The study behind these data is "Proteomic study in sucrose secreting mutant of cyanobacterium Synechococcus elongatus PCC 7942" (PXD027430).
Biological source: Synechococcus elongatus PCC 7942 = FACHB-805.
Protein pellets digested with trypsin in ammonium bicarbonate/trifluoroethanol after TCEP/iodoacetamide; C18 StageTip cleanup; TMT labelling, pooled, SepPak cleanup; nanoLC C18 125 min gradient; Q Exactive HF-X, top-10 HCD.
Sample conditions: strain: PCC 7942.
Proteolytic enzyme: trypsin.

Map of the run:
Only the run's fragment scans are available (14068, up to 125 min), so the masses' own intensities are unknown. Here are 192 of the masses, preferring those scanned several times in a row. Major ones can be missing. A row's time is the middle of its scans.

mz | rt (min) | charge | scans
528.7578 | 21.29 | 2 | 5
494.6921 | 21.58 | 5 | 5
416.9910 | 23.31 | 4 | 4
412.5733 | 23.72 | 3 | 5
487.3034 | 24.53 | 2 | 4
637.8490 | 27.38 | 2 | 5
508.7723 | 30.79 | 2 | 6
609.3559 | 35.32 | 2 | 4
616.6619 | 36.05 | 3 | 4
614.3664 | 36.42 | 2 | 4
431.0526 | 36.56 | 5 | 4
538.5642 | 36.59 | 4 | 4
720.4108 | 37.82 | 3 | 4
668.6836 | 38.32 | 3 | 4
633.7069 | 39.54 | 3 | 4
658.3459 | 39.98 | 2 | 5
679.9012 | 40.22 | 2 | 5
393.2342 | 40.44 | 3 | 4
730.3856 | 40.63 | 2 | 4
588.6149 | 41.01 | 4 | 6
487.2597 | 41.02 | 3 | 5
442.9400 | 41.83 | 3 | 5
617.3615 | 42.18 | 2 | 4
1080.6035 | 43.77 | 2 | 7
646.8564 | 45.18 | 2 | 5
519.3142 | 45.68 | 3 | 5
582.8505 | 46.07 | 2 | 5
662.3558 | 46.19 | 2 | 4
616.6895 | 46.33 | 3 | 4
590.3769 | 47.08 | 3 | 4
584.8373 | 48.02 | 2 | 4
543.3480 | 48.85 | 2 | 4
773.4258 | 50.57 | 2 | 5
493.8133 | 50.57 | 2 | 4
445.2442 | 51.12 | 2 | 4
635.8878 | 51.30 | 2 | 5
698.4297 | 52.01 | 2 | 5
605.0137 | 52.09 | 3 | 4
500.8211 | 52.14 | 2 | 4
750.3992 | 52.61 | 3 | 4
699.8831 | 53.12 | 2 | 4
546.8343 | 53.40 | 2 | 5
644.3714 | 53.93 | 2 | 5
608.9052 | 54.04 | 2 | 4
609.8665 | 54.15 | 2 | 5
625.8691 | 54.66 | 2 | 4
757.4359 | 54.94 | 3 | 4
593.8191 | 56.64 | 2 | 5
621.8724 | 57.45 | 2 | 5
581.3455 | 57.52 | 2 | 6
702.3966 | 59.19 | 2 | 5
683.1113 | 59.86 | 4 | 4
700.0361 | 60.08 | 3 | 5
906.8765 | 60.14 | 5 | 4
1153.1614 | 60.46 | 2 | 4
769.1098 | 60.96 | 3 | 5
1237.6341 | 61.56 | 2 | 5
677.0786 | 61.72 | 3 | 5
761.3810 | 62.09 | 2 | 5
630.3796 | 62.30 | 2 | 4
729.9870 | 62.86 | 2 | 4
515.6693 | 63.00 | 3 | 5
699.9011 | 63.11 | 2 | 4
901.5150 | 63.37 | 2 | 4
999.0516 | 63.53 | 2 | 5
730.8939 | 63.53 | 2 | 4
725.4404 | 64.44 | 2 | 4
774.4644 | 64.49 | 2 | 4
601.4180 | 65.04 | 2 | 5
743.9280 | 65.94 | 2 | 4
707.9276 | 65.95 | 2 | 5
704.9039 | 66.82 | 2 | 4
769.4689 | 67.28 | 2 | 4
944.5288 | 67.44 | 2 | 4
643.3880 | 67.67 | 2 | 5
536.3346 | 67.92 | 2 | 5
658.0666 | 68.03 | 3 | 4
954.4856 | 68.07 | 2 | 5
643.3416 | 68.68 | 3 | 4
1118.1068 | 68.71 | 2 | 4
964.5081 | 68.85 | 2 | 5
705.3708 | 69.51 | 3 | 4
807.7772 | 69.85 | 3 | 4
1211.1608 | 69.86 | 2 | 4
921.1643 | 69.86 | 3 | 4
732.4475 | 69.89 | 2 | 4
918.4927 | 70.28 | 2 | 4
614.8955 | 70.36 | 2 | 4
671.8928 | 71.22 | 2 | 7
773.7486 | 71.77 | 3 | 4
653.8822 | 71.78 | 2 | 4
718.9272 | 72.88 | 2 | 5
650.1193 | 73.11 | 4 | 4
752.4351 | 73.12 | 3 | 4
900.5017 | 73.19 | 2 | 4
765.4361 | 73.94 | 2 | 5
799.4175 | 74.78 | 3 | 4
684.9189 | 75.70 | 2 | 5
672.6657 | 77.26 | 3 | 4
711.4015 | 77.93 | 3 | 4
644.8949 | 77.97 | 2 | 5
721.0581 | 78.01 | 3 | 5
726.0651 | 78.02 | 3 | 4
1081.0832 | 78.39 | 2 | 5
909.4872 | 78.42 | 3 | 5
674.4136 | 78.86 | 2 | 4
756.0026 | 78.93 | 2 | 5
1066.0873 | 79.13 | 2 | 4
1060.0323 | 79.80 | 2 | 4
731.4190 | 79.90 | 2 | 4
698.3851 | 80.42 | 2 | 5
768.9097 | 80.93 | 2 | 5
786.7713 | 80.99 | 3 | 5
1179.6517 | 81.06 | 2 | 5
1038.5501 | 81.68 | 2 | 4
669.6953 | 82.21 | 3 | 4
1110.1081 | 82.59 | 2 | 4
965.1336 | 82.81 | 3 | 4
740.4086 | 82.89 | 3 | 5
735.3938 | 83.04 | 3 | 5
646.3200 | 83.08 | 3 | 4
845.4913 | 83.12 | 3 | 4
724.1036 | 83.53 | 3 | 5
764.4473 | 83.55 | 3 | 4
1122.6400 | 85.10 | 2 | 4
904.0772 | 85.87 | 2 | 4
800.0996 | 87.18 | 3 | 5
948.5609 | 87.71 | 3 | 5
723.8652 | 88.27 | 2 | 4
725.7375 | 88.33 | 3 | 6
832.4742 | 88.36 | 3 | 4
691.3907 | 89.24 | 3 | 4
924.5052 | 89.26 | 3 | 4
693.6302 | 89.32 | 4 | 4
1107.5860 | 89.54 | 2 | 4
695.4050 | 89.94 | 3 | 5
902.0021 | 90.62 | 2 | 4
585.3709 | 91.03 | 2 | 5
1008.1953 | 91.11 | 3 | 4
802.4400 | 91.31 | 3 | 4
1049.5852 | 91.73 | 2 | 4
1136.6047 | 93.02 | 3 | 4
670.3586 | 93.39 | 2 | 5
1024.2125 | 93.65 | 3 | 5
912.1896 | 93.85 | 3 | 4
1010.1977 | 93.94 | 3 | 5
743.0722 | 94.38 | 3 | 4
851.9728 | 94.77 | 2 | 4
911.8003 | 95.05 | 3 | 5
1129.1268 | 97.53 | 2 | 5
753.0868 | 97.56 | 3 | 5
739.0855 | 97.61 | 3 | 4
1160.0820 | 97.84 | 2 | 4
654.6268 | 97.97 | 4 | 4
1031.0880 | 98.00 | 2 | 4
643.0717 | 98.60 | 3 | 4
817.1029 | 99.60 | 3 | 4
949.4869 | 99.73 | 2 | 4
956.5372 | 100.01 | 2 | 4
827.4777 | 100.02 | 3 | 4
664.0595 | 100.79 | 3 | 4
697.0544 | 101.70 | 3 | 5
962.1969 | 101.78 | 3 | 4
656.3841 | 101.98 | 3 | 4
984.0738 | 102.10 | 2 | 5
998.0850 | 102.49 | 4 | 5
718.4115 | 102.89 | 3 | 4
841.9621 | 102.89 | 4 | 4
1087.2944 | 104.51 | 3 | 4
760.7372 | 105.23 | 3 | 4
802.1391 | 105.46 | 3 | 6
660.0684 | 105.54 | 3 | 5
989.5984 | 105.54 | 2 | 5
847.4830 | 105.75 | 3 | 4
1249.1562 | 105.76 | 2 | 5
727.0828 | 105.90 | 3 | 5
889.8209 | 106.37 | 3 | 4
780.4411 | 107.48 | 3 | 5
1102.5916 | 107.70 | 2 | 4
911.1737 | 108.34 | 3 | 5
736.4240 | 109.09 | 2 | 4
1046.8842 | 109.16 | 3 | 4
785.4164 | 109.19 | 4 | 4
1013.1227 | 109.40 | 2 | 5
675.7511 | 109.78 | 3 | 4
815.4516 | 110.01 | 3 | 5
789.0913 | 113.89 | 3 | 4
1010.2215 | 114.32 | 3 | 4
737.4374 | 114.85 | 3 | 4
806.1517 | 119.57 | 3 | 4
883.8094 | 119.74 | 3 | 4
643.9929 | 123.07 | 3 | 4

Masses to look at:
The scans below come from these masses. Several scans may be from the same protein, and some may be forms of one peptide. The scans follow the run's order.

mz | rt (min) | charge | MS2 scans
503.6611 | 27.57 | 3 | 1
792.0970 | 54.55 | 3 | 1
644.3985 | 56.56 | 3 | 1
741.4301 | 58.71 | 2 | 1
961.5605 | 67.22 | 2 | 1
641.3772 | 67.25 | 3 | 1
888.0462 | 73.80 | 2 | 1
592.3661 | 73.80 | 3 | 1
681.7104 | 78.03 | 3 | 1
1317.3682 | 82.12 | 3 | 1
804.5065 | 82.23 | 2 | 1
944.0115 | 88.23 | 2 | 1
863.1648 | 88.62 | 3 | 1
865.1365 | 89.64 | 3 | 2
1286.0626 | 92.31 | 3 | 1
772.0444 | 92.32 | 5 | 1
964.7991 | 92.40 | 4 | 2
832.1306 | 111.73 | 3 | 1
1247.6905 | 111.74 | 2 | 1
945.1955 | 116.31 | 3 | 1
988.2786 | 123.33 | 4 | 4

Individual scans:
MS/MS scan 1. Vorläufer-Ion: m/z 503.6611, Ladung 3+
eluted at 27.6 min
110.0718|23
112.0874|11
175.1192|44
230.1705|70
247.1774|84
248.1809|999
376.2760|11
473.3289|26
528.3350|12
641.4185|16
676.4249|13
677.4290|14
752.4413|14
Leading candidate: [+229.1629]-GQILARPAPK[+229.1629]
Certainty: 90%
Lower-ranked matches: none in contention
Marked peaks: 230.1705 -> tag ion, 473.3289 -> y2, 641.4185 -> b4, 528.3350 -> b3, 376.2760 -> y1, 112.0874 -> R-NH3 immonium

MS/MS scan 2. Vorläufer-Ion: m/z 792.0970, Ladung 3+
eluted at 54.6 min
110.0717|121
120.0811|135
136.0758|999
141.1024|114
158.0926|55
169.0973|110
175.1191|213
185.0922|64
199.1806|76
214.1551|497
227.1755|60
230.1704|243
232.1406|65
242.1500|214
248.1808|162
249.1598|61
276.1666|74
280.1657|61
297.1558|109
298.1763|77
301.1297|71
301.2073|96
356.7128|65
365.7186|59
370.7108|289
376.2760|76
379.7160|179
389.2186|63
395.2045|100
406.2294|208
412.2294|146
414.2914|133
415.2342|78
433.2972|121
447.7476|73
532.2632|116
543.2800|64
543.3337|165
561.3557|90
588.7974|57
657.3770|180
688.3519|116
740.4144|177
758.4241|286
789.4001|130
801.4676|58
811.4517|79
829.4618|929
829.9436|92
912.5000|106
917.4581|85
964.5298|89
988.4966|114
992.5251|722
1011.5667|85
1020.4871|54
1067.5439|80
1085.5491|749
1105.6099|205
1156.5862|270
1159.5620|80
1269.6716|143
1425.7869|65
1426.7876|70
Leading candidate: [+229.1629]-AIENTAYIIAPAQTGVHYGR
Certainty: 99%
Lower-ranked matches: none in contention
Marked peaks: 136.0758 -> Y immonium, 829.4618 -> b6, 1085.5491 -> y10, 992.5251 -> b7, 758.4241 -> b5, 1156.5862 -> y11, 230.1704 -> tag ion, 175.1191 -> y1, 1105.6099 -> b8, 657.3770 -> b4, 740.4144 -> b5-H2O, 543.3337 -> b3, 1269.6716 -> y12, 414.2914 -> b2, 789.4001 -> y7, 110.0717 -> H immonium, 532.2632 -> y4, 688.3519 -> y6, 988.4966 -> y9, 141.1024 -> internal-AP-CO, 169.0973 -> internal-AP, 297.1558 -> internal-PAQ, 395.2045 -> y3, 301.2073 -> b1, 964.5298 -> a7, 917.4581 -> y8, 1067.5439 -> y10-H2O, 811.4517 -> b6-H2O, 199.1806 -> internal-II-CO, 301.1297 -> internal-HY, 232.1406 -> y2, 543.2800 -> y10^2, 227.1755 -> internal-II, 801.4676 -> a6, 158.0926 -> y1-NH3

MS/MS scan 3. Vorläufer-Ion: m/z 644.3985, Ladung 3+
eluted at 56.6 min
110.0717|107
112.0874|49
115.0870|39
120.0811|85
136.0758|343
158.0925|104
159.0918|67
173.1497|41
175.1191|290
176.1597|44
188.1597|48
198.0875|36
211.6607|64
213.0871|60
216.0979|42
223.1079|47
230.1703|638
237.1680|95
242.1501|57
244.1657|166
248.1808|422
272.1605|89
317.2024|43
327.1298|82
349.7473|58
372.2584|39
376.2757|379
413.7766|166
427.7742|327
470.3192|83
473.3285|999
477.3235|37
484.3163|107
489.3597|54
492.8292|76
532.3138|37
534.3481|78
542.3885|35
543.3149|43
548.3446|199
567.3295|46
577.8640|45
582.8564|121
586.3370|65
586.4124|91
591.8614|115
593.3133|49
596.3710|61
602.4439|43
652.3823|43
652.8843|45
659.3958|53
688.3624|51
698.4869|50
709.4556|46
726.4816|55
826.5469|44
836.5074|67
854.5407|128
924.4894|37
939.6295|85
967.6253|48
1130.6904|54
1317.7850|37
Leading candidate: [+229.1629]-RVAGLQLQSYLPK[+229.1629]
Certainty: 99%
Lower-ranked matches: none in contention
Marked peaks: 473.3285 -> y2, 230.1703 -> tag ion, 376.2757 -> y1, 136.0758 -> Y immonium, 427.7742 -> b6^2, 548.3446 -> b8^2, 854.5407 -> b6, 582.8564 -> b9-H2O^2, 591.8614 -> b9^2, 484.3163 -> b7^2, 237.1680 -> y2^2, 586.4124 -> y3, 939.6295 -> a7, 836.5074 -> y5, 596.3710 -> b4-NH3, 242.1501 -> internal-LQ, 726.4816 -> b5, 698.4869 -> a5, 112.0874 -> R-NH3 immonium, 967.6253 -> b7, 709.4556 -> b5-NH3, 826.5469 -> a6, 216.0979 -> internal-QS, 198.0875 -> internal-QS-H2O

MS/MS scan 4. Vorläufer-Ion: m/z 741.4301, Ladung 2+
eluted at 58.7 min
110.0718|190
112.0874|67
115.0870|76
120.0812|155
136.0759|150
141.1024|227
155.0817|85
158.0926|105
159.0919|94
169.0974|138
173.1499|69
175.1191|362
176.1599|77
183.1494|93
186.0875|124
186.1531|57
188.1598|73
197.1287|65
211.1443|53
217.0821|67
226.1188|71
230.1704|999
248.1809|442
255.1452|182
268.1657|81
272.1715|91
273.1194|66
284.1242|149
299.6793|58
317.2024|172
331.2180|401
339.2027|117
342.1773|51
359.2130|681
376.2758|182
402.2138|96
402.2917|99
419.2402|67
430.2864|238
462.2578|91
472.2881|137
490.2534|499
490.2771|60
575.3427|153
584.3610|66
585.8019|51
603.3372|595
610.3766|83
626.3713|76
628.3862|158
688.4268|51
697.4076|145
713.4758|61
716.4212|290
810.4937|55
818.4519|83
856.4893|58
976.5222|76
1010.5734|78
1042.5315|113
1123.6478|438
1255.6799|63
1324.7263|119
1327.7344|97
Leading candidate: [+229.1629]-EPGLAIAEISPR
Certainty: 99%
Lower-ranked matches: none in contention
Marked peaks: 230.1704 -> tag ion, 359.2130 -> b1, 1123.6478 -> b9, 331.2180 -> a1, 175.1191 -> y1, 255.1452 -> y2-NH3, 697.4076 -> b5, 472.2881 -> y4, 339.2027 -> internal-PGLA, 158.0926 -> y1-NH3, 272.1715 -> y2, 268.1657 -> internal-PGL, 1010.5734 -> b8, 626.3713 -> b4, 112.0874 -> R-NH3 immonium, 856.4893 -> y8, 810.4937 -> b6, 342.1773 -> y3-NH3

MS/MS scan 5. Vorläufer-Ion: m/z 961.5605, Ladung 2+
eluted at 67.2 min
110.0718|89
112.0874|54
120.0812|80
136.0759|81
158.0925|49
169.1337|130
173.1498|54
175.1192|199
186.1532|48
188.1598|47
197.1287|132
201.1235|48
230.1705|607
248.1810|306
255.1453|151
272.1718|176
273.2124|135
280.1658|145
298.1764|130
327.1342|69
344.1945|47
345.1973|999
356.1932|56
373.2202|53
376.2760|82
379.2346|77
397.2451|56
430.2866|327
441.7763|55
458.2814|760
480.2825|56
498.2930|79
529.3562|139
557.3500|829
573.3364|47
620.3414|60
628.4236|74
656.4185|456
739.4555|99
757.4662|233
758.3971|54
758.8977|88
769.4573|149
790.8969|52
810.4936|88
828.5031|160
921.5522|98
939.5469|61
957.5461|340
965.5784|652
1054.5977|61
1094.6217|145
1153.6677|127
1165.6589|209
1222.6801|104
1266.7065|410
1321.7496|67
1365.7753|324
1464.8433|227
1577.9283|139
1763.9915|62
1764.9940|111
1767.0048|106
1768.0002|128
Leading candidate: [+229.1629]-DIVVTAEPVPVTVTPR
Certainty: 99%
Lower-ranked matches: none in contention
Marked peaks: 345.1973 -> b1, 557.3500 -> b3, 458.2814 -> b2, 965.5784 -> y9, 230.1705 -> tag ion, 656.4185 -> b4, 1266.7065 -> y12, 957.5461 -> b7, 430.2866 -> a2, 1365.7753 -> y13, 757.4662 -> b5, 1464.8433 -> y14, 1165.6589 -> y11, 175.1192 -> y1, 272.1718 -> y2, 828.5031 -> b6, 255.1453 -> y2-NH3, 769.4573 -> y7, 1094.6217 -> y10, 280.1658 -> internal-PVT-H2O, 529.3562 -> a3, 1577.9283 -> y15, 197.1287 -> internal-PV, 169.1337 -> internal-PV-CO, 298.1764 -> internal-PVT, 1153.6677 -> b9, 739.4555 -> b5-H2O, 810.4936 -> b6-H2O, 498.2930 -> internal-PVTVT, 628.4236 -> a4, 1054.5977 -> b8, 397.2451 -> internal-VPVT, 356.1932 -> y3-NH3, 112.0874 -> R-NH3 immonium, 373.2202 -> y3, 158.0925 -> y1-NH3, 201.1235 -> internal-VT, 573.3364 -> y5

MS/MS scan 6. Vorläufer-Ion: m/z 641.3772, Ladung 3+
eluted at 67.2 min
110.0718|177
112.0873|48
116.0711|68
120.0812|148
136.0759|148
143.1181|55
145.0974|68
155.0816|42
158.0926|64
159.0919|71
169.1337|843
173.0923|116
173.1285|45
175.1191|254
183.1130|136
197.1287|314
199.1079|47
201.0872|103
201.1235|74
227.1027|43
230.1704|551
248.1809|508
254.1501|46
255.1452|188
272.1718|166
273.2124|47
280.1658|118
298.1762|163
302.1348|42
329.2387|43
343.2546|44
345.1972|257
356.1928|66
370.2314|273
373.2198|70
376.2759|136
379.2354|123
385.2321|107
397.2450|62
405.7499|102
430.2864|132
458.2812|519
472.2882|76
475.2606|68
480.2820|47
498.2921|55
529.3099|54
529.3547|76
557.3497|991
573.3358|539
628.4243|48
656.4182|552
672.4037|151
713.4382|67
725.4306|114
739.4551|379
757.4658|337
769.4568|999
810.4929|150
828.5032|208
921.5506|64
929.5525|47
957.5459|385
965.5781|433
The same neutral mass as scan 5, in a different charge state and at about the same time. The peaks in common include that scan's b6, b7, y1, y2, y3, y5, y7 and y9.
Leading candidate: [+229.1629]-DIVVTAEPVPVTVTPR
Certainty: 99%
Lower-ranked matches: none in contention
Marked peaks: 769.4568 -> y7, 557.3497 -> b3, 169.1337 -> internal-PV-CO, 656.4182 -> b4, 230.1704 -> tag ion, 573.3358 -> y5, 458.2812 -> b2, 965.5781 -> y9, 957.5459 -> b7, 739.4551 -> b5-H2O, 757.4658 -> b5, 197.1287 -> internal-PV, 345.1972 -> b1, 175.1191 -> y1, 828.5032 -> b6, 255.1452 -> y2-NH3, 272.1718 -> y2, 298.1762 -> internal-PVT, 672.4037 -> y6, 810.4929 -> b6-H2O, 183.1130 -> internal-VT-H2O, 430.2864 -> a2, 280.1658 -> internal-PVT-H2O, 173.0923 -> internal-TA, 385.2321 -> y7^2, 201.0872 -> internal-AE, 472.2882 -> y4, 529.3547 -> a3, 201.1235 -> internal-VT, 373.2198 -> y3, 145.0974 -> internal-TA-CO, 356.1928 -> y3-NH3, 158.0926 -> y1-NH3, 397.2450 -> internal-VPVT, 498.2921 -> internal-PVTVT, 628.4243 -> a4, 112.0873 -> R-NH3 immonium, 199.1079 -> internal-TP, 929.5525 -> a7, 173.1285 -> internal-VT-CO, 227.1027 -> internal-EP, 302.1348 -> internal-TAE, 155.0816 -> internal-TA-H2O

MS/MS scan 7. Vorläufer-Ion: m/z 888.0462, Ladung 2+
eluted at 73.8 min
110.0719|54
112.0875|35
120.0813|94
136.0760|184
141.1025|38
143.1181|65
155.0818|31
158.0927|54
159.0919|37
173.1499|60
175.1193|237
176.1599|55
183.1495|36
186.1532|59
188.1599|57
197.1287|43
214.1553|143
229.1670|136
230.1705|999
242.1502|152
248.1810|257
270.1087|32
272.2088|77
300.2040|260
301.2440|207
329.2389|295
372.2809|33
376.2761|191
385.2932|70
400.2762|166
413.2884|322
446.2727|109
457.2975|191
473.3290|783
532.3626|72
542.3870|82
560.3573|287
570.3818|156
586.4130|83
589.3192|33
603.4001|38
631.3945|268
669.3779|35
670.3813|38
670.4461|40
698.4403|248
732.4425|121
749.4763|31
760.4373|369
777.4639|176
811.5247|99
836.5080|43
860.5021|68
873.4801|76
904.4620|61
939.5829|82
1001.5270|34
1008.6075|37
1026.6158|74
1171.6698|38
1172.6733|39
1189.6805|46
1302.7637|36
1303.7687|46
Against scan 3, this peptide measures about 156.10 Da lighter. The peaks in common include that scan's y1, y2, y3 and y5. Shifted by that mass: scan 3's b5 to 570.3818 (b4 here), b6 to 698.4403 (b5 here), b7 to 811.5247 (b6 here).
Leading candidate: [+229.1629]-VAGLQLQSYLPK[+229.1629]
Certainty: 99%
Lower-ranked matches: none in contention
Marked peaks: 230.1705 -> tag ion, 473.3290 -> y2, 329.2389 -> b1, 698.4403 -> b5, 301.2440 -> a1, 376.2761 -> y1, 457.2975 -> b3, 136.0760 -> Y immonium, 400.2762 -> b2, 570.3818 -> b4, 242.1502 -> internal-AGL, 811.5247 -> b6, 586.4130 -> y3, 939.5829 -> b7, 542.3870 -> a4, 1026.6158 -> b8, 1189.6805 -> b9, 1303.7687 -> b10+i, 836.5080 -> y5, 670.4461 -> a5, 1172.6733 -> b9-H2O+i, 1171.6698 -> b9-H2O, 1008.6075 -> b8-H2O, 1302.7637 -> b10, 372.2809 -> a2, 749.4763 -> y4

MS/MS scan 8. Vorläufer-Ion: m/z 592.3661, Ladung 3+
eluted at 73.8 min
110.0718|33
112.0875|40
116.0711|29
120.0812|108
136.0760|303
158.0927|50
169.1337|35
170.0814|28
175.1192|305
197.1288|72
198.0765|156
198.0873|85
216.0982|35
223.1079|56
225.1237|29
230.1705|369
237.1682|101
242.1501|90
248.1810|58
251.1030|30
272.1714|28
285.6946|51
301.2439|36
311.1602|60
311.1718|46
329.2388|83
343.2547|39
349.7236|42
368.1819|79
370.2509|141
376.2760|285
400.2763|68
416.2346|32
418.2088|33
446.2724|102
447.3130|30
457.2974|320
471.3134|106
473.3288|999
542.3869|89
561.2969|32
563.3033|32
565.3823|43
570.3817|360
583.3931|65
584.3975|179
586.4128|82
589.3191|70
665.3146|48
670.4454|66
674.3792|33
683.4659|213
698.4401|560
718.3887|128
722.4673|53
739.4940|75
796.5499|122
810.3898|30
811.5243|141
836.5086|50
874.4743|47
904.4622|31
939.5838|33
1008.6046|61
The same neutral mass as scan 7, at another charge and at about the same time. Recurring here: that scan's b4, b5, b6, b7, y1, y2, y3 and y5.
Leading candidate: [+229.1629]-VAGLQLQSYLPK[+229.1629]
Certainty: 99%
Lower-ranked matches: none in contention
Marked peaks: 473.3288 -> y2, 698.4401 -> b5, 230.1705 -> tag ion, 570.3817 -> b4, 457.2974 -> b3, 136.0760 -> Y immonium, 376.2760 -> y1, 811.5243 -> b6, 237.1682 -> y2^2, 242.1501 -> internal-LQ, 542.3869 -> a4, 198.0873 -> internal-QS-H2O, 329.2388 -> b1, 586.4128 -> y3, 400.2763 -> b2, 670.4454 -> a5, 1008.6046 -> b8-H2O, 223.1079 -> internal-SY-CO, 836.5086 -> y5, 301.2439 -> a1, 216.0982 -> internal-QS, 939.5838 -> b7, 251.1030 -> internal-SY
Likely co-fragmented peptide: [+229.1629]-LQLVIIEPVVIRR (3+), giving 175.1192 -> y1, 471.3134 -> b2, 584.3975 -> b3, 683.4659 -> b4, 739.4940 -> y6, 796.5499 -> b5

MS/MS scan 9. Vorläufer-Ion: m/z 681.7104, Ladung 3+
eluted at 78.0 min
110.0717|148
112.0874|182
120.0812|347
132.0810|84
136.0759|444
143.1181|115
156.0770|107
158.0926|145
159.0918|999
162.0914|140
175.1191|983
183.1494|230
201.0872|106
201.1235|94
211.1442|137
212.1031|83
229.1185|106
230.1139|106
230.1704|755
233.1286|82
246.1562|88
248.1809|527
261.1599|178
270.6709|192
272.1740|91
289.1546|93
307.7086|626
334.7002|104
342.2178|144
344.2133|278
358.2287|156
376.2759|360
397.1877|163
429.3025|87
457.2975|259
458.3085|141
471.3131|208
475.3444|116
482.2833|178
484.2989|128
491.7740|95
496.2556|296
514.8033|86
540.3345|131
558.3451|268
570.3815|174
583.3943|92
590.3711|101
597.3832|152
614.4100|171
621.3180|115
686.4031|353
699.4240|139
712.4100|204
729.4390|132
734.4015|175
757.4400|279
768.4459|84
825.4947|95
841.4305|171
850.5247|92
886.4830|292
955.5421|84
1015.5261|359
Leading candidate: [+229.1629]-NLTQAEEWIDLAVRR
Certainty: 99%
Lower-ranked matches: none in contention
Marked peaks: 159.0918 -> W immonium, 175.1191 -> y1, 230.1704 -> tag ion, 307.7086 -> y5^2, 1015.5261 -> b7, 686.4031 -> b4, 886.4830 -> b6, 757.4400 -> b5, 344.2133 -> b1, 558.3451 -> b3, 457.2975 -> b2, 712.4100 -> y6-NH3, 112.0874 -> R-NH3 immonium, 614.4100 -> y5, 597.3832 -> y5-NH3, 158.0926 -> y1-NH3, 729.4390 -> y6, 540.3345 -> b3-H2O, 484.2989 -> y4-NH3, 229.1185 -> internal-ID, 201.0872 -> internal-AE, 230.1139 -> internal-TQ, 825.4947 -> y7-NH3, 201.1235 -> internal-ID-CO, 429.3025 -> a2, 514.8033 -> y8^2, 212.1031 -> internal-TQ-H2O
Likely co-fragmented peptide: [+229.1629]-QLVEQAGISNAAFVEVPFDHLGR (4+), giving 471.3131 -> b2, 482.2833 -> y4, 570.3815 -> b3, 699.4240 -> b4, 841.4305 -> y7, 955.5421 -> b7

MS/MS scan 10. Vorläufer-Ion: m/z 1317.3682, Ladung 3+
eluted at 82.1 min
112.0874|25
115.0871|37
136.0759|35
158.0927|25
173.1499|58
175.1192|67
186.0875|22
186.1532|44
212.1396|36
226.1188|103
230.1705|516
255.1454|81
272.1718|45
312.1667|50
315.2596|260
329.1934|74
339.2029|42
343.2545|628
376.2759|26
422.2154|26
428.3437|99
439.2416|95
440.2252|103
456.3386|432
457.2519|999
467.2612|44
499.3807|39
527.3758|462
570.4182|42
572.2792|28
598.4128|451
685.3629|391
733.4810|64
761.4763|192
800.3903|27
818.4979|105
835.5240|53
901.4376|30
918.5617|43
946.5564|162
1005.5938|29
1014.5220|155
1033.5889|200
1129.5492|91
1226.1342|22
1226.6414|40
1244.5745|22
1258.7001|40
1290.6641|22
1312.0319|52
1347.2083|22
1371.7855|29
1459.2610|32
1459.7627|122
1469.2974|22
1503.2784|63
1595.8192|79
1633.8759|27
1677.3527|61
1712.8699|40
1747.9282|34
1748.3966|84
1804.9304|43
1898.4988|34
Leading candidate: [+229.1629]-LAIATLIGGGLAAAAANTLNC[+57.0215]LYDRDIDAIM[+15.9949]ERTR at M+1
Certainty: 60%
Lower-ranked matches: none in contention
Marked peaks: 343.2545 -> b1, 230.1705 -> tag ion, 527.3758 -> b3, 598.4128 -> b4, 315.2596 -> a1, 175.1192 -> y1, 570.4182 -> a4, 499.3807 -> a3, 136.0759 -> Y immonium, 112.0874 -> R-NH3 immonium, 158.0927 -> y1-NH3

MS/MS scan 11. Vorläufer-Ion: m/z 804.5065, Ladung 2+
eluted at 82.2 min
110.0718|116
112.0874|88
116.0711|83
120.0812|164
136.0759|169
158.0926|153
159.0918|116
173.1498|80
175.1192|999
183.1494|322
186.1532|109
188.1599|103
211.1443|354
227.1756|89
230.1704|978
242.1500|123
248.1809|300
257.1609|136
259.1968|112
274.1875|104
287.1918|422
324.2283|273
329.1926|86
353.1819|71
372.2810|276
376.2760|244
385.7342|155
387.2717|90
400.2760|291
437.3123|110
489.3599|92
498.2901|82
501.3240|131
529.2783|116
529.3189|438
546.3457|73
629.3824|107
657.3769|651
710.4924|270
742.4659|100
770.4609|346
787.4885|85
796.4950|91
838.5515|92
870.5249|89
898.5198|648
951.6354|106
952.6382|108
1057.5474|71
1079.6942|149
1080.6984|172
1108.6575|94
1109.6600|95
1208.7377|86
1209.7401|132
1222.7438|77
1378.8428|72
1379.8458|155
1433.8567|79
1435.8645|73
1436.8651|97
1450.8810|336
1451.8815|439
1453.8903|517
Leading candidate: [+229.1629]-GLEQLQPLLLVR
Certainty: 99%
Lower-ranked matches: none in contention
Marked peaks: 175.1192 -> y1, 230.1704 -> tag ion, 657.3769 -> b4, 898.5198 -> b6, 529.3189 -> b3, 287.1918 -> b1, 211.1443 -> internal-PL, 770.4609 -> b5, 183.1494 -> internal-PL-CO, 400.2760 -> b2, 372.2810 -> a2, 324.2283 -> internal-PLL, 710.4924 -> y6, 1080.6984 -> y9+i, 158.0926 -> y1-NH3, 1079.6942 -> y9, 257.1609 -> y2-NH3, 501.3240 -> a3, 242.1500 -> internal-QL, 259.1968 -> a1, 437.3123 -> internal-PLLL, 952.6382 -> y8+i, 629.3824 -> a4, 951.6354 -> y8, 274.1875 -> y2, 742.4659 -> a5, 1109.6600 -> b8+i, 1108.6575 -> b8, 838.5515 -> y7, 387.2717 -> y3, 870.5249 -> a6, 227.1756 -> internal-LL, 112.0874 -> R-NH3 immonium, 1208.7377 -> y10

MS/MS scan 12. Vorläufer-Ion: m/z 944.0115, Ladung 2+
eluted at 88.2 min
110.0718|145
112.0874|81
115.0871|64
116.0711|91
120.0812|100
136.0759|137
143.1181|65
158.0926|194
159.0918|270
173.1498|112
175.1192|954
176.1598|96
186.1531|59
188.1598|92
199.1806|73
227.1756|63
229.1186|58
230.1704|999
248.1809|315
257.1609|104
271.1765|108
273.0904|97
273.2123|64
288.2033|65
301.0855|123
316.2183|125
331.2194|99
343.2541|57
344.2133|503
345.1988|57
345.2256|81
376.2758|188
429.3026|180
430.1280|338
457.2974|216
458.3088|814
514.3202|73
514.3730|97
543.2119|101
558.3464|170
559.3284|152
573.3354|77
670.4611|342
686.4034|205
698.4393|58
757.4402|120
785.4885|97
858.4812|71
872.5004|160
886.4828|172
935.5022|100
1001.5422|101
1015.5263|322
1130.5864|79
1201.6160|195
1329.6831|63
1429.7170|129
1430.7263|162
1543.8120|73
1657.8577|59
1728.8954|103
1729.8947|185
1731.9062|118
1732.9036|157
Relative to scan 9, the neutral mass is about 156.10 Da lighter. The peaks in common include that scan's b1, b2, b3, b4, b5, b6, b7 and y1. Moved by the same mass: scan 9's y5 to 458.3088 (y4 here), y6 to 573.3354 (y5 here).
Leading candidate: [+229.1629]-NLTQAEEWIDLAVR
Certainty: 99%
Lower-ranked matches: none in contention
Marked peaks: 230.1704 -> tag ion, 175.1192 -> y1, 458.3088 -> y4, 344.2133 -> b1, 1015.5263 -> b7, 159.0918 -> W immonium, 457.2974 -> b2, 686.4034 -> b4, 1201.6160 -> b8, 158.0926 -> y1-NH3, 429.3026 -> a2, 886.4828 -> b6, 558.3464 -> b3, 1430.7263 -> y12, 872.5004 -> y7, 1429.7170 -> b10, 316.2183 -> a1, 757.4402 -> b5, 257.1609 -> y2-NH3, 1001.5422 -> y8, 935.5022 -> parent-NH3^2, 112.0874 -> R-NH3 immonium, 345.2256 -> y3, 1130.5864 -> y9, 573.3354 -> y5, 1543.8120 -> y13, 1329.6831 -> y11, 229.1186 -> internal-ID

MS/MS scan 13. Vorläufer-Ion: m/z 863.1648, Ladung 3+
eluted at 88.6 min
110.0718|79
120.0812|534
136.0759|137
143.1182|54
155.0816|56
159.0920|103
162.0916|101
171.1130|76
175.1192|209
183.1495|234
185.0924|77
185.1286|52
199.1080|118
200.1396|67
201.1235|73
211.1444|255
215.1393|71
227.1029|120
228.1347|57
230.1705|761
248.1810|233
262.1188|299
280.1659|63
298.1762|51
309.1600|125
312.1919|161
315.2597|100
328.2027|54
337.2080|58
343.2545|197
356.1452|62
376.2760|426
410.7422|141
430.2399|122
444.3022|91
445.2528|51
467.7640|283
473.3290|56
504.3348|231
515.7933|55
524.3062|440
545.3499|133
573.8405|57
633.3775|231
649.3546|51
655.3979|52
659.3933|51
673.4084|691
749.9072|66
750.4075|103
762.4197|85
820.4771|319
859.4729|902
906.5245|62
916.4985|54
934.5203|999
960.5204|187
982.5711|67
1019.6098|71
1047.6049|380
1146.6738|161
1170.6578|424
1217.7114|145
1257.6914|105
Leading candidate: [+229.1629]-LTTQFNIVALSPLTPEEQK[+229.1629]
Certainty: 99%
Lower-ranked matches: none in contention
Marked peaks: 934.5203 -> b6, 859.4729 -> y5, 230.1705 -> tag ion, 673.4084 -> b4, 120.0812 -> F immonium, 376.2760 -> y1, 1170.6578 -> y8, 1047.6049 -> b7, 820.4771 -> b5, 262.1188 -> internal-FN, 211.1444 -> internal-PL, 183.1495 -> internal-PL-CO, 633.3775 -> y3, 504.3348 -> y2, 343.2545 -> b1, 960.5204 -> y6, 1146.6738 -> b8, 312.1919 -> internal-PLT, 1217.7114 -> b9, 545.3499 -> b3, 430.2399 -> y5^2, 227.1029 -> internal-PE, 199.1080 -> internal-TP, 1257.6914 -> y9, 315.2597 -> a1, 444.3022 -> b2, 762.4197 -> y4, 185.0924 -> internal-SP, 171.1130 -> internal-VA, 201.1235 -> internal-LS, 1019.6098 -> a7, 215.1393 -> internal-LT, 200.1396 -> internal-NI-CO, 280.1659 -> internal-LSP-H2O, 356.1452 -> internal-PEE, 906.5245 -> a6, 228.1347 -> internal-NI, 143.1182 -> internal-VA-CO, 655.3979 -> b4-H2O, 185.1286 -> internal-AL, 298.1762 -> internal-LSP

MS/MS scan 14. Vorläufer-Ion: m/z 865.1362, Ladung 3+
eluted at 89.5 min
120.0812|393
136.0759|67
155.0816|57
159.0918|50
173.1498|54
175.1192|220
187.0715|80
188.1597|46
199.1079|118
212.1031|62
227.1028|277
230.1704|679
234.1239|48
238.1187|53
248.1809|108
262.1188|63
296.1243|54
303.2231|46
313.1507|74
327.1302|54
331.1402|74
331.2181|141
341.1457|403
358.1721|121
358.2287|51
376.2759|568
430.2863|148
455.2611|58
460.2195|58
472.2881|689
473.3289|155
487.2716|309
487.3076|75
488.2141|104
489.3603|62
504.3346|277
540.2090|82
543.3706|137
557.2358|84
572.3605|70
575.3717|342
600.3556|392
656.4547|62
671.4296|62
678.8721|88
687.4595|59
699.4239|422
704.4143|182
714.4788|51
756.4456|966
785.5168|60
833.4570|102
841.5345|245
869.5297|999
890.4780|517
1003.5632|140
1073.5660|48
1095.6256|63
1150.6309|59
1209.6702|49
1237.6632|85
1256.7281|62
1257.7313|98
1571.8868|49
Leading candidate: [+229.1629]-GAELVGLPENFSFLGEEAQK[+229.1629]
Certainty: 99%
Lower-ranked matches: none in contention
Marked peaks: 869.5297 -> b7, 756.4456 -> b6, 230.1704 -> tag ion, 376.2759 -> y1, 890.4780 -> y6, 699.4239 -> b5, 341.1457 -> internal-PEN, 120.0812 -> F immonium, 600.3556 -> b4, 575.3717 -> y3, 487.2716 -> b3, 504.3346 -> y2, 227.1028 -> internal-PE, 841.5345 -> a7, 704.4143 -> y4, 1003.5632 -> y7, 199.1079 -> internal-PE-CO, 488.2141 -> internal-PENF, 833.4570 -> y5, 1237.6632 -> y9, 187.0715 -> internal-GE, 487.3076 -> y2-NH3, 572.3605 -> a4, 262.1188 -> internal-NF, 1095.6256 -> b9, 671.4296 -> a5, 1150.6309 -> y8, 358.2287 -> b2, 1209.6702 -> b10, 234.1239 -> internal-NF-CO

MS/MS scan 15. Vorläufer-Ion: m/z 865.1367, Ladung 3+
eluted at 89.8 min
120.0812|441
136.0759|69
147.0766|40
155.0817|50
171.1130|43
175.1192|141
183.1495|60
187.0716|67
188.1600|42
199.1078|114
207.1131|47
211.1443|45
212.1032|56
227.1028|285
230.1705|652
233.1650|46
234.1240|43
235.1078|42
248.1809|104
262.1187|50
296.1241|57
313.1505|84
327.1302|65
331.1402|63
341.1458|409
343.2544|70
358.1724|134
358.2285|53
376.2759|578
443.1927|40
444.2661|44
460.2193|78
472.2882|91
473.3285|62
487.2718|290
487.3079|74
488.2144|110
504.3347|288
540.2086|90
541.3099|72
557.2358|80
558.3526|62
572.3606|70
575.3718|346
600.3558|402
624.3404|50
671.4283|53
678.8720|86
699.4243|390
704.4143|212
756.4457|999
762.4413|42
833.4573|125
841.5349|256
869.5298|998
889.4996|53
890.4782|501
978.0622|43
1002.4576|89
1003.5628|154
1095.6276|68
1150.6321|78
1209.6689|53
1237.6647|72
Same precursor as scan 14 and at about the same time. Recurring here: that scan's y2, y3, y4, y5, y6, y7, y8 and y9.
Leading candidate: [+229.1629]-GAELVGLPENFSFLGEEAQK[+229.1629]
Certainty: 99%
Lower-ranked matches: none in contention
Marked peaks: 756.4457 -> b6, 869.5298 -> b7, 230.1705 -> tag ion, 376.2759 -> y1, 890.4782 -> y6, 120.0812 -> F immonium, 341.1458 -> internal-PEN, 600.3558 -> b4, 699.4243 -> b5, 575.3718 -> y3, 487.2718 -> b3, 504.3347 -> y2, 227.1028 -> internal-PE, 841.5349 -> a7, 704.4143 -> y4, 1003.5628 -> y7, 833.4573 -> y5, 199.1078 -> internal-PE-CO, 488.2144 -> internal-PENF, 1150.6321 -> y8, 487.3079 -> y2-NH3, 1237.6647 -> y9, 572.3606 -> a4, 1095.6276 -> b9, 187.0716 -> internal-GE, 183.1495 -> internal-LP-CO, 358.2285 -> b2, 671.4283 -> a5, 1209.6689 -> b10, 262.1187 -> internal-NF, 207.1131 -> internal-FS-CO, 211.1443 -> internal-LP, 171.1130 -> internal-GL, 234.1240 -> internal-NF-CO, 235.1078 -> internal-FS

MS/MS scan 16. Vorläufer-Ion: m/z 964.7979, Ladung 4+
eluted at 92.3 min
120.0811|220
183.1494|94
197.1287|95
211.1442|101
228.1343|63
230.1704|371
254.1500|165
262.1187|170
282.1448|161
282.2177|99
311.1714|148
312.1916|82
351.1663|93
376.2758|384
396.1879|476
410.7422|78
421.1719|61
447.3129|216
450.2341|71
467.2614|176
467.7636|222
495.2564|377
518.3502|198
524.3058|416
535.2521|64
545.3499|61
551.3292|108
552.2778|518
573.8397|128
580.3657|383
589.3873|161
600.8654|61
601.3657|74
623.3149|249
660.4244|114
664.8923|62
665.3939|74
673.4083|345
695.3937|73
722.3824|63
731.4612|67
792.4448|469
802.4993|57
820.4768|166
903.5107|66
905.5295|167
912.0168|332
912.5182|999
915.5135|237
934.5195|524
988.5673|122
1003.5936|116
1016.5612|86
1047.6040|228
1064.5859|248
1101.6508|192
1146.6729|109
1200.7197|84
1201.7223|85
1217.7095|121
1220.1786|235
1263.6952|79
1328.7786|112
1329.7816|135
Relative to scan 13, this peptide measures about 1268.69 Da heavier. Shared peaks include that scan's b3, b4, b5, b6, b7, b8, b9 and y1. Moved by the same mass, divided by the ion's charge: that scan's y5^2 to 1064.5859 (y16^2 here).
Leading candidate: [+229.1629]-LTTQFNIVALSPLTPEEQK[+229.1629]QVEEAAAAAAK[+229.1629]
Certainty: 99%
Lower-ranked matches: none in contention
Marked peaks: 934.5195 -> b6, 376.2758 -> y1, 230.1704 -> tag ion, 673.4083 -> b4, 1064.5859 -> y16^2, 1220.1786 -> y19^2, 1047.6040 -> b7, 120.0811 -> F immonium, 447.3129 -> y2, 518.3502 -> y3, 820.4768 -> b5, 589.3873 -> y4, 1217.7095 -> b9, 660.4244 -> y5, 1146.6729 -> b8, 312.1916 -> internal-PLT, 1263.6952 -> y20^2, 731.4612 -> y6, 545.3499 -> b3, 802.4993 -> y7

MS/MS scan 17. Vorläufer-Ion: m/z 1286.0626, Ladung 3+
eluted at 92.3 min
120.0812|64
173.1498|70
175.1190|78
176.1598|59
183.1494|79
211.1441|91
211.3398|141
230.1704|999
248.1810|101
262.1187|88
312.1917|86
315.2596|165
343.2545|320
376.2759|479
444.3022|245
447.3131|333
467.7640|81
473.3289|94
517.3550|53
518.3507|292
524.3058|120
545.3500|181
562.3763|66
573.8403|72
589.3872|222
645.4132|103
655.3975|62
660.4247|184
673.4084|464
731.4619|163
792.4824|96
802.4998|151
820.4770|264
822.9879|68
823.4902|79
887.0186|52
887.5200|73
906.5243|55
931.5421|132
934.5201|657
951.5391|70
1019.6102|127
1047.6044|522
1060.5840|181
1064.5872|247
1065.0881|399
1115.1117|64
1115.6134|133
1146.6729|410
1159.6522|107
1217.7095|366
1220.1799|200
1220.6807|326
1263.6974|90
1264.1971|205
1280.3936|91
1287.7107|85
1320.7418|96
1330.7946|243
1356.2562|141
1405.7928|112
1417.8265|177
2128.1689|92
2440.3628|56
The same neutral mass as scan 16, in a different charge state and at about the same time. Shared peaks include that scan's y3, y4, y5, y6, y7, y16^2, y19^2 and y20^2.
Leading candidate: [+229.1629]-LTTQFNIVALSPLTPEEQK[+229.1629]QVEEAAAAAAK[+229.1629]
Certainty: 99%
Lower-ranked matches: none in contention
Marked peaks: 230.1704 -> tag ion, 934.5201 -> b6, 1047.6044 -> b7, 376.2759 -> y1, 673.4084 -> b4, 1146.6729 -> b8, 1065.0881 -> y16^2+i, 1217.7095 -> b9, 447.3131 -> y2, 1220.6807 -> y19^2+i, 343.2545 -> b1, 518.3507 -> y3, 820.4770 -> b5, 1064.5872 -> y16^2, 444.3022 -> b2, 1330.7946 -> b10, 589.3872 -> y4, 1264.1971 -> y20^2+i, 1220.1799 -> y19^2, 660.4247 -> y5, 1060.5840 -> y9, 545.3500 -> b3, 1417.8265 -> b11, 315.2596 -> a1, 731.4619 -> y6, 802.4998 -> y7, 1115.6134 -> y17^2+i, 931.5421 -> y8, 1019.6102 -> a7, 1159.6522 -> y10, 645.4132 -> a4, 792.4824 -> a5, 2128.1689 -> y16, 211.1441 -> internal-PL, 1280.3936 -> parent-NH3^3, 1263.6974 -> y20^2, 262.1187 -> internal-FN, 312.1917 -> internal-PLT, 1287.7107 -> y11, 823.4902 -> y12^2+i, 183.1494 -> internal-PL-CO, 887.5200 -> y13^2+i, 951.5391 -> y14^2, 822.9879 -> y12^2, 120.0812 -> F immonium, 1115.1117 -> y17^2, 655.3975 -> b4-H2O, 906.5243 -> a6, 517.3550 -> a3, 887.0186 -> y13^2

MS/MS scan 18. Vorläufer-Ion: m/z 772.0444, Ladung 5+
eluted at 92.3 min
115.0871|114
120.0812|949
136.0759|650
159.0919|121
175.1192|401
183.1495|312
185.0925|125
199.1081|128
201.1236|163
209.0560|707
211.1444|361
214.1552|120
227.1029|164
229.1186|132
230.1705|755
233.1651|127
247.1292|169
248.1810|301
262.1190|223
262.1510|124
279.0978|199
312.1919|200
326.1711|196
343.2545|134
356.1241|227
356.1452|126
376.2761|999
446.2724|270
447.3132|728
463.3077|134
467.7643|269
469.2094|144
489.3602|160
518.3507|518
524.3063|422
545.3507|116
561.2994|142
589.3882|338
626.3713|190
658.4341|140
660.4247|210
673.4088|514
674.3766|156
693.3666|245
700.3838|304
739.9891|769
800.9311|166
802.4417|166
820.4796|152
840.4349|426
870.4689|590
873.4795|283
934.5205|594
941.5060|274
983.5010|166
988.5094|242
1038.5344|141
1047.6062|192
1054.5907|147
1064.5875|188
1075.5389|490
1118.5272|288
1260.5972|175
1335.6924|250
Same neutral mass as scan 17, at another charge and at about the same time. Shared peaks include that scan's b6, b7, y1, y2, y3, y4, y5 and y16^2.
Leading candidate: [+229.1629]-LTTQFNIVALSPLTPEEQK[+229.1629]QVEEAAAAAAK[+229.1629]
Certainty: 90%
Lower-ranked matches: none in contention
Marked peaks: 376.2761 -> y1, 120.0812 -> F immonium, 230.1705 -> tag ion, 447.3132 -> y2, 934.5205 -> b6, 518.3507 -> y3, 673.4088 -> b4, 589.3882 -> y4, 660.4247 -> y5, 312.1919 -> internal-PLT, 1047.6062 -> b7, 1064.5875 -> y16^2, 820.4796 -> b5, 343.2545 -> b1, 356.1452 -> internal-PEE, 545.3507 -> b3

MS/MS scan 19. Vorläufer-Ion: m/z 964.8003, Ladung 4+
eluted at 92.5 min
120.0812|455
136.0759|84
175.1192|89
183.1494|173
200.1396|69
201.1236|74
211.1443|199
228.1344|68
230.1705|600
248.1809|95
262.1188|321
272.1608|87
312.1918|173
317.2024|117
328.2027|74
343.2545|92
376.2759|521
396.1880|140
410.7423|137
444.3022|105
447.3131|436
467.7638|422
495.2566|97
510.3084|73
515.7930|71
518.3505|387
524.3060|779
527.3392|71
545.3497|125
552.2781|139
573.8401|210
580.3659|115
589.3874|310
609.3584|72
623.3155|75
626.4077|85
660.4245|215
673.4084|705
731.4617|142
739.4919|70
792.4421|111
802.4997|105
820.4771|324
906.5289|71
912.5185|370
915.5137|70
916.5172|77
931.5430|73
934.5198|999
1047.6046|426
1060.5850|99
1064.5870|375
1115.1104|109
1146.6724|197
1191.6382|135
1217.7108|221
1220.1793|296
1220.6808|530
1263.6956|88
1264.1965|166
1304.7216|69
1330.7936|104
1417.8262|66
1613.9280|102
Same neutral mass as scan 17, at another charge and at about the same time. Shared peaks include scan 17's y6, y7, y8, y9, y16^2, y17^2, y19^2 and y20^2.
Leading candidate: [+229.1629]-LTTQFNIVALSPLTPEEQK[+229.1629]QVEEAAAAAAK[+229.1629]
Certainty: 99%
Lower-ranked matches: none in contention
Marked peaks: 934.5198 -> b6, 673.4084 -> b4, 230.1705 -> tag ion, 1220.6808 -> y19^2+i, 376.2759 -> y1, 120.0812 -> F immonium, 447.3131 -> y2, 1047.6046 -> b7, 518.3505 -> y3, 1064.5870 -> y16^2, 820.4771 -> b5, 262.1188 -> internal-FN, 589.3874 -> y4, 1220.1793 -> y19^2, 1217.7108 -> b9, 660.4245 -> y5, 211.1443 -> internal-PL, 1146.6724 -> b8, 312.1918 -> internal-PLT, 183.1494 -> internal-PL-CO, 1264.1965 -> y20^2+i, 731.4617 -> y6, 545.3497 -> b3, 1115.1104 -> y17^2, 802.4997 -> y7, 444.3022 -> b2, 1330.7936 -> b10, 1060.5850 -> y9, 343.2545 -> b1, 1263.6956 -> y20^2, 272.1608 -> internal-ALS, 916.5172 -> b6-H2O, 201.1236 -> internal-LS, 931.5430 -> y8, 527.3392 -> b3-H2O, 906.5289 -> a6, 200.1396 -> internal-NI-CO, 228.1344 -> internal-NI, 1417.8262 -> b11

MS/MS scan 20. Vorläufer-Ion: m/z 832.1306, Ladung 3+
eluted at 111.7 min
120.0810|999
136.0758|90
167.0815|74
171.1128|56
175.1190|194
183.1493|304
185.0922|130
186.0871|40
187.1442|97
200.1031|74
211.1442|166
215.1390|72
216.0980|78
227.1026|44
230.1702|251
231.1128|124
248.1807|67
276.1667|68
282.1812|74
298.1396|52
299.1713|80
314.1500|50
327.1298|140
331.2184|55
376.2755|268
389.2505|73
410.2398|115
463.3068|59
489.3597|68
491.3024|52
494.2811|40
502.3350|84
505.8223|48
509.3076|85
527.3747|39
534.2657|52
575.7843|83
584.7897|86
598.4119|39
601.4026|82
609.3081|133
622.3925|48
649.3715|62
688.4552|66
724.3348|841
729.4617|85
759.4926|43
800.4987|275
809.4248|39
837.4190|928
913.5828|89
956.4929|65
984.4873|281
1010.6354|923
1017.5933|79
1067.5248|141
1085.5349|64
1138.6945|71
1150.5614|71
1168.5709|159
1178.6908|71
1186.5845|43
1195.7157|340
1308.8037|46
Leading candidate: [+229.1629]-TYDDLFTTLGQPIAQVLLTR
Certainty: 99%
Lower-ranked matches: none in contention
Marked peaks: 120.0810 -> F immonium, 837.4190 -> b5, 1010.6354 -> y9, 724.3348 -> b4, 1195.7157 -> y11, 183.1493 -> internal-PI-CO, 984.4873 -> b6, 800.4987 -> y7, 230.1702 -> tag ion, 175.1190 -> y1, 211.1442 -> internal-PI, 1168.5709 -> b8-H2O, 1067.5248 -> b7-H2O, 609.3081 -> b3, 410.2398 -> internal-QPIA, 187.1442 -> internal-TL-CO, 136.0758 -> Y immonium, 913.5828 -> y8, 729.4617 -> y6, 509.3076 -> internal-PIAQV, 502.3350 -> y4, 601.4026 -> y5, 299.1713 -> internal-LGQ, 200.1031 -> internal-AQ, 282.1812 -> internal-PIA, 389.2505 -> y3, 215.1390 -> internal-TL, 1178.6908 -> y11-NH3, 1138.6945 -> y10, 276.1667 -> y2, 956.4929 -> a6, 1085.5349 -> b7, 171.1128 -> internal-LG, 331.2184 -> b1, 505.8223 -> y9^2, 622.3925 -> internal-PIAQVL, 1308.8037 -> y12, 1186.5845 -> b8, 494.2811 -> b2, 186.0871 -> internal-GQ, 809.4248 -> a5

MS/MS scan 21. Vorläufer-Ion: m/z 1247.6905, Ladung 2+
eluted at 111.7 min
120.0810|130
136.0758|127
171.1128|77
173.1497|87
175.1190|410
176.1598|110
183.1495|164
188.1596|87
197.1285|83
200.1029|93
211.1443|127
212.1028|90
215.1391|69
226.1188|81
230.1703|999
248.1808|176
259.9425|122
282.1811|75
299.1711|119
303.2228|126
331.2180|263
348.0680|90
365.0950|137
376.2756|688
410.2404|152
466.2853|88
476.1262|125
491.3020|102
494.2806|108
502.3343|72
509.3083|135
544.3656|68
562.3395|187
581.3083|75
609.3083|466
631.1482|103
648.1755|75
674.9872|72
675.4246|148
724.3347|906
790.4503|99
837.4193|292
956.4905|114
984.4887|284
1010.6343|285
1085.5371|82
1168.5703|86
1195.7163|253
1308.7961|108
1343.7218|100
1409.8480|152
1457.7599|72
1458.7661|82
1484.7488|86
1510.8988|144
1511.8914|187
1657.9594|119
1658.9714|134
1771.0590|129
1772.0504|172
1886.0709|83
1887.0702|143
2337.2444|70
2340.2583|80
Same neutral mass as scan 20, in a different charge state and at about the same time. The peaks in common include that scan's b5, b6, b7, y1, y4, y9, y11 and y12.
Leading candidate: [+229.1629]-TYDDLFTTLGQPIAQVLLTR
Certainty: 99%
Lower-ranked matches: none in contention
Marked peaks: 230.1703 -> tag ion, 724.3347 -> b4, 609.3083 -> b3, 175.1190 -> y1, 837.4193 -> b5, 1010.6343 -> y9, 984.4887 -> b6, 331.2180 -> b1, 1195.7163 -> y11, 1511.8914 -> y14+i, 1772.0504 -> y16+i, 183.1495 -> internal-PI-CO, 1409.8480 -> y13, 410.2404 -> internal-QPIA, 1510.8988 -> y14, 1887.0702 -> y17+i, 509.3083 -> internal-PIAQV, 1658.9714 -> y15+i, 120.0810 -> F immonium, 1771.0590 -> y16, 136.0758 -> Y immonium, 211.1443 -> internal-PI, 303.2228 -> a1, 1657.9594 -> y15, 299.1711 -> internal-LGQ, 956.4905 -> a6, 1308.7961 -> y12, 494.2806 -> b2, 200.1029 -> internal-AQ, 466.2853 -> a2, 1484.7488 -> b11, 1168.5703 -> b8-H2O, 197.1285 -> internal-TL-H2O, 1886.0709 -> y17, 1085.5371 -> b7, 226.1188 -> internal-QP, 171.1128 -> internal-LG, 282.1811 -> internal-PIA, 581.3083 -> a3, 502.3343 -> y4, 215.1391 -> internal-TL

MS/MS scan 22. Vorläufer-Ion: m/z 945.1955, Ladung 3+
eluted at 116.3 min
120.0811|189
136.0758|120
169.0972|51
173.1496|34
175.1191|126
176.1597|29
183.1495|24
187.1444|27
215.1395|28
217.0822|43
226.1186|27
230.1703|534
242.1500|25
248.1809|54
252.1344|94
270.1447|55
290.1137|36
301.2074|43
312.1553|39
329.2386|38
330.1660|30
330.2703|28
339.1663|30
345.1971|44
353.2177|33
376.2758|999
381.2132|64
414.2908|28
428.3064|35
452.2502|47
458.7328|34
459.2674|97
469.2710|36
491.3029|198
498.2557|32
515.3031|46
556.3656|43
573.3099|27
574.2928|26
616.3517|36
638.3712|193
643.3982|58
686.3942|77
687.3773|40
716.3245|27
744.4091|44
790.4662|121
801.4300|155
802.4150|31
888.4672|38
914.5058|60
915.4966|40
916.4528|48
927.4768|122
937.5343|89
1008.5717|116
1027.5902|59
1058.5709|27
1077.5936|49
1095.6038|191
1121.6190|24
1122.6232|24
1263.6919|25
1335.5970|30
Leading candidate: [+229.1629]-VVQSFFASPATLDTLLLDINGQVR
Certainty: 99%
Lower-ranked matches: none in contention
Marked peaks: 230.1703 -> tag ion, 1095.6038 -> b8, 120.0811 -> F immonium, 175.1191 -> y1, 790.4662 -> b5, 1008.5717 -> b7, 459.2674 -> y4, 252.1344 -> internal-PAT-H2O, 937.5343 -> b6, 686.3942 -> y6, 914.5058 -> y8, 1027.5902 -> y9, 643.3982 -> b4, 270.1447 -> internal-PAT, 1077.5936 -> b8-H2O, 556.3656 -> b3, 312.1553 -> internal-TLD-H2O, 329.2386 -> b1, 428.3064 -> b2, 498.2557 -> internal-PATLD, 330.1660 -> internal-TLD, 573.3099 -> y5, 1263.6919 -> b10

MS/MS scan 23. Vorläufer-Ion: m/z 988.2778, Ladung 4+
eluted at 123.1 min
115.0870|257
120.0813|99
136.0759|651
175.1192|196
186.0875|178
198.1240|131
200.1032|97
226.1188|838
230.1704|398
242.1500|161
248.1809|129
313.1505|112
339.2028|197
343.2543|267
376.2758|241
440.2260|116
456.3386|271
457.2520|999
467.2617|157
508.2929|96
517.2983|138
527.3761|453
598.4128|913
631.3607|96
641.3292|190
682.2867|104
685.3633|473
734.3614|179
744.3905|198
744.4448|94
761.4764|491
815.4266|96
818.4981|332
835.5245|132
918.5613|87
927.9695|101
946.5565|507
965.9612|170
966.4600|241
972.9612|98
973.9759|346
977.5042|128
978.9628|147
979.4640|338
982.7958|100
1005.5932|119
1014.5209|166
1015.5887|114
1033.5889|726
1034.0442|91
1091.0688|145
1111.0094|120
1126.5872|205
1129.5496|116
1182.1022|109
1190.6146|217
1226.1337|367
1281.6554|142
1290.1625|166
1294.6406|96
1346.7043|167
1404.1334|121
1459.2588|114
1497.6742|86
Leading candidate: [+229.1629]-LAIATLIGGGLAAAAANTLNC[+57.0215]LYDRDIDAIM[+15.9949]ERTR at M+1
Certainty: 60%
Lower-ranked matches: none in contention
Marked peaks: 598.4128 -> b4, 136.0759 -> Y immonium, 527.3761 -> b3, 230.1704 -> tag ion, 343.2543 -> b1, 175.1192 -> y1

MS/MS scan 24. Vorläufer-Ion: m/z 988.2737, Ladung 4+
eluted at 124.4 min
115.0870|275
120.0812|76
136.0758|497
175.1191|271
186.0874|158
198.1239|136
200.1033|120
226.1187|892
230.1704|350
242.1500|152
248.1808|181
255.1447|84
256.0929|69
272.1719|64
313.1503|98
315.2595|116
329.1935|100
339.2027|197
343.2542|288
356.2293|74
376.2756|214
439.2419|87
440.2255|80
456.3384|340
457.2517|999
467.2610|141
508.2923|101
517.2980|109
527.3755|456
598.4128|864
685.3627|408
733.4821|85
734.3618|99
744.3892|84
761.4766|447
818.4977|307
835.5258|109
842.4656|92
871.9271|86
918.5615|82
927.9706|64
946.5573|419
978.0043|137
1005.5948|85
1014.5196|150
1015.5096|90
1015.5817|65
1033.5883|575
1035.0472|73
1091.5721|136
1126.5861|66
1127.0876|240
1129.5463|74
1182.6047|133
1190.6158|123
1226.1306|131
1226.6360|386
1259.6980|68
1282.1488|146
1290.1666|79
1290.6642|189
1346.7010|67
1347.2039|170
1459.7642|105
Leading candidate: [+229.1629]-LAIATLIGGGLAAAAANTLNC[+57.0215]LYDRDIDAIM[+15.9949]ERTR at M+1
Certainty: 60%
Lower-ranked matches: none in contention
Marked peaks: 598.4128 -> b4, 136.0758 -> Y immonium, 527.3755 -> b3, 230.1704 -> tag ion, 343.2542 -> b1, 175.1191 -> y1, 315.2595 -> a1

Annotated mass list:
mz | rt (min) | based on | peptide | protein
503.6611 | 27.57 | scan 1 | [+229.1629]-GQILARPAPK[+229.1629] | Type IV pilus assembly protein PilO (Q31KD8)
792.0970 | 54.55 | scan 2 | [+229.1629]-AIENTAYIIAPAQTGVHYGR | Nitrilase-like (Q31KN1)
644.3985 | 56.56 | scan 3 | [+229.1629]-RVAGLQLQSYLPK[+229.1629] | Type IV pilus assembly protein PilO (Q31KD8)
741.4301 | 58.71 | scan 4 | [+229.1629]-EPGLAIAEISPR | Nitrilase-like (Q31KN1)
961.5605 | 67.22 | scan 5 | [+229.1629]-DIVVTAEPVPVTVTPR | Type IV pilus assembly protein PilO (Q31KD8)
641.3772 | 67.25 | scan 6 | [+229.1629]-DIVVTAEPVPVTVTPR | Type IV pilus assembly protein PilO (Q31KD8)
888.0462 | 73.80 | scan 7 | [+229.1629]-VAGLQLQSYLPK[+229.1629] | Type IV pilus assembly protein PilO (Q31KD8)
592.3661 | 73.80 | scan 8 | [+229.1629]-VAGLQLQSYLPK[+229.1629] | Type IV pilus assembly protein PilO (Q31KD8)
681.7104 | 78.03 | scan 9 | [+229.1629]-NLTQAEEWIDLAVRR | Nitrilase-like (Q31KN1)
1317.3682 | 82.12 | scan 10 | [+229.1629]-LAIATLIGGGLAAAAANTLNC[+57.0215]LYDRDIDAIM[+15.9949]ERTR at M+1 (uncertain) | -
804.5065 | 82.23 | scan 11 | [+229.1629]-GLEQLQPLLLVR | Type IV pilus assembly protein PilO (Q31KD8)
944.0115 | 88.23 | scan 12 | [+229.1629]-NLTQAEEWIDLAVR | Nitrilase-like (Q31KN1)
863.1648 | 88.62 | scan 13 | [+229.1629]-LTTQFNIVALSPLTPEEQK[+229.1629] | Type IV pilus assembly protein PilO (Q31KD8)
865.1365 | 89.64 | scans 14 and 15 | [+229.1629]-GAELVGLPENFSFLGEEAQK[+229.1629] | Nitrilase-like (Q31KN1)
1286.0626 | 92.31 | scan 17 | [+229.1629]-LTTQFNIVALSPLTPEEQK[+229.1629]QVEEAAAAAAK[+229.1629] | Type IV pilus assembly protein PilO (Q31KD8)
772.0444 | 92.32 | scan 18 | [+229.1629]-LTTQFNIVALSPLTPEEQK[+229.1629]QVEEAAAAAAK[+229.1629] | Type IV pilus assembly protein PilO (Q31KD8)
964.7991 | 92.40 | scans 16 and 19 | [+229.1629]-LTTQFNIVALSPLTPEEQK[+229.1629]QVEEAAAAAAK[+229.1629] | Type IV pilus assembly protein PilO (Q31KD8)
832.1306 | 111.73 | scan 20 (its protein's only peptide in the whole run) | [+229.1629]-TYDDLFTTLGQPIAQVLLTR | proB (rests on one peptide)
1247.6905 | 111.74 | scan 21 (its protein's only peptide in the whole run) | [+229.1629]-TYDDLFTTLGQPIAQVLLTR | proB (rests on one peptide)
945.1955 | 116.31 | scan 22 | [+229.1629]-VVQSFFASPATLDTLLLDINGQVR | Type IV pilus assembly protein PilO (Q31KD8)
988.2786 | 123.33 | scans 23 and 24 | [+229.1629]-LAIATLIGGGLAAAAANTLNC[+57.0215]LYDRDIDAIM[+15.9949]ERTR at M+1 (uncertain) | -

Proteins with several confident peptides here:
- Scans 1, 3, 5, 6, 7, 8, 11, 13, 16, 17, 18, 19 and 22: 8 peptides of Type IV pilus assembly protein PilO (Synpcc7942_2451, Q31KD8). These scans cover residues 100-136 and 176-243 of its 264 residues.
- Scans 2, 4, 9, 12, 14 and 15: 5 peptides of Nitrilase-like (Synpcc7942_2358, Q31KN1). These scans cover residues 20-54, 199-218 and 241-252 of its 276 residues.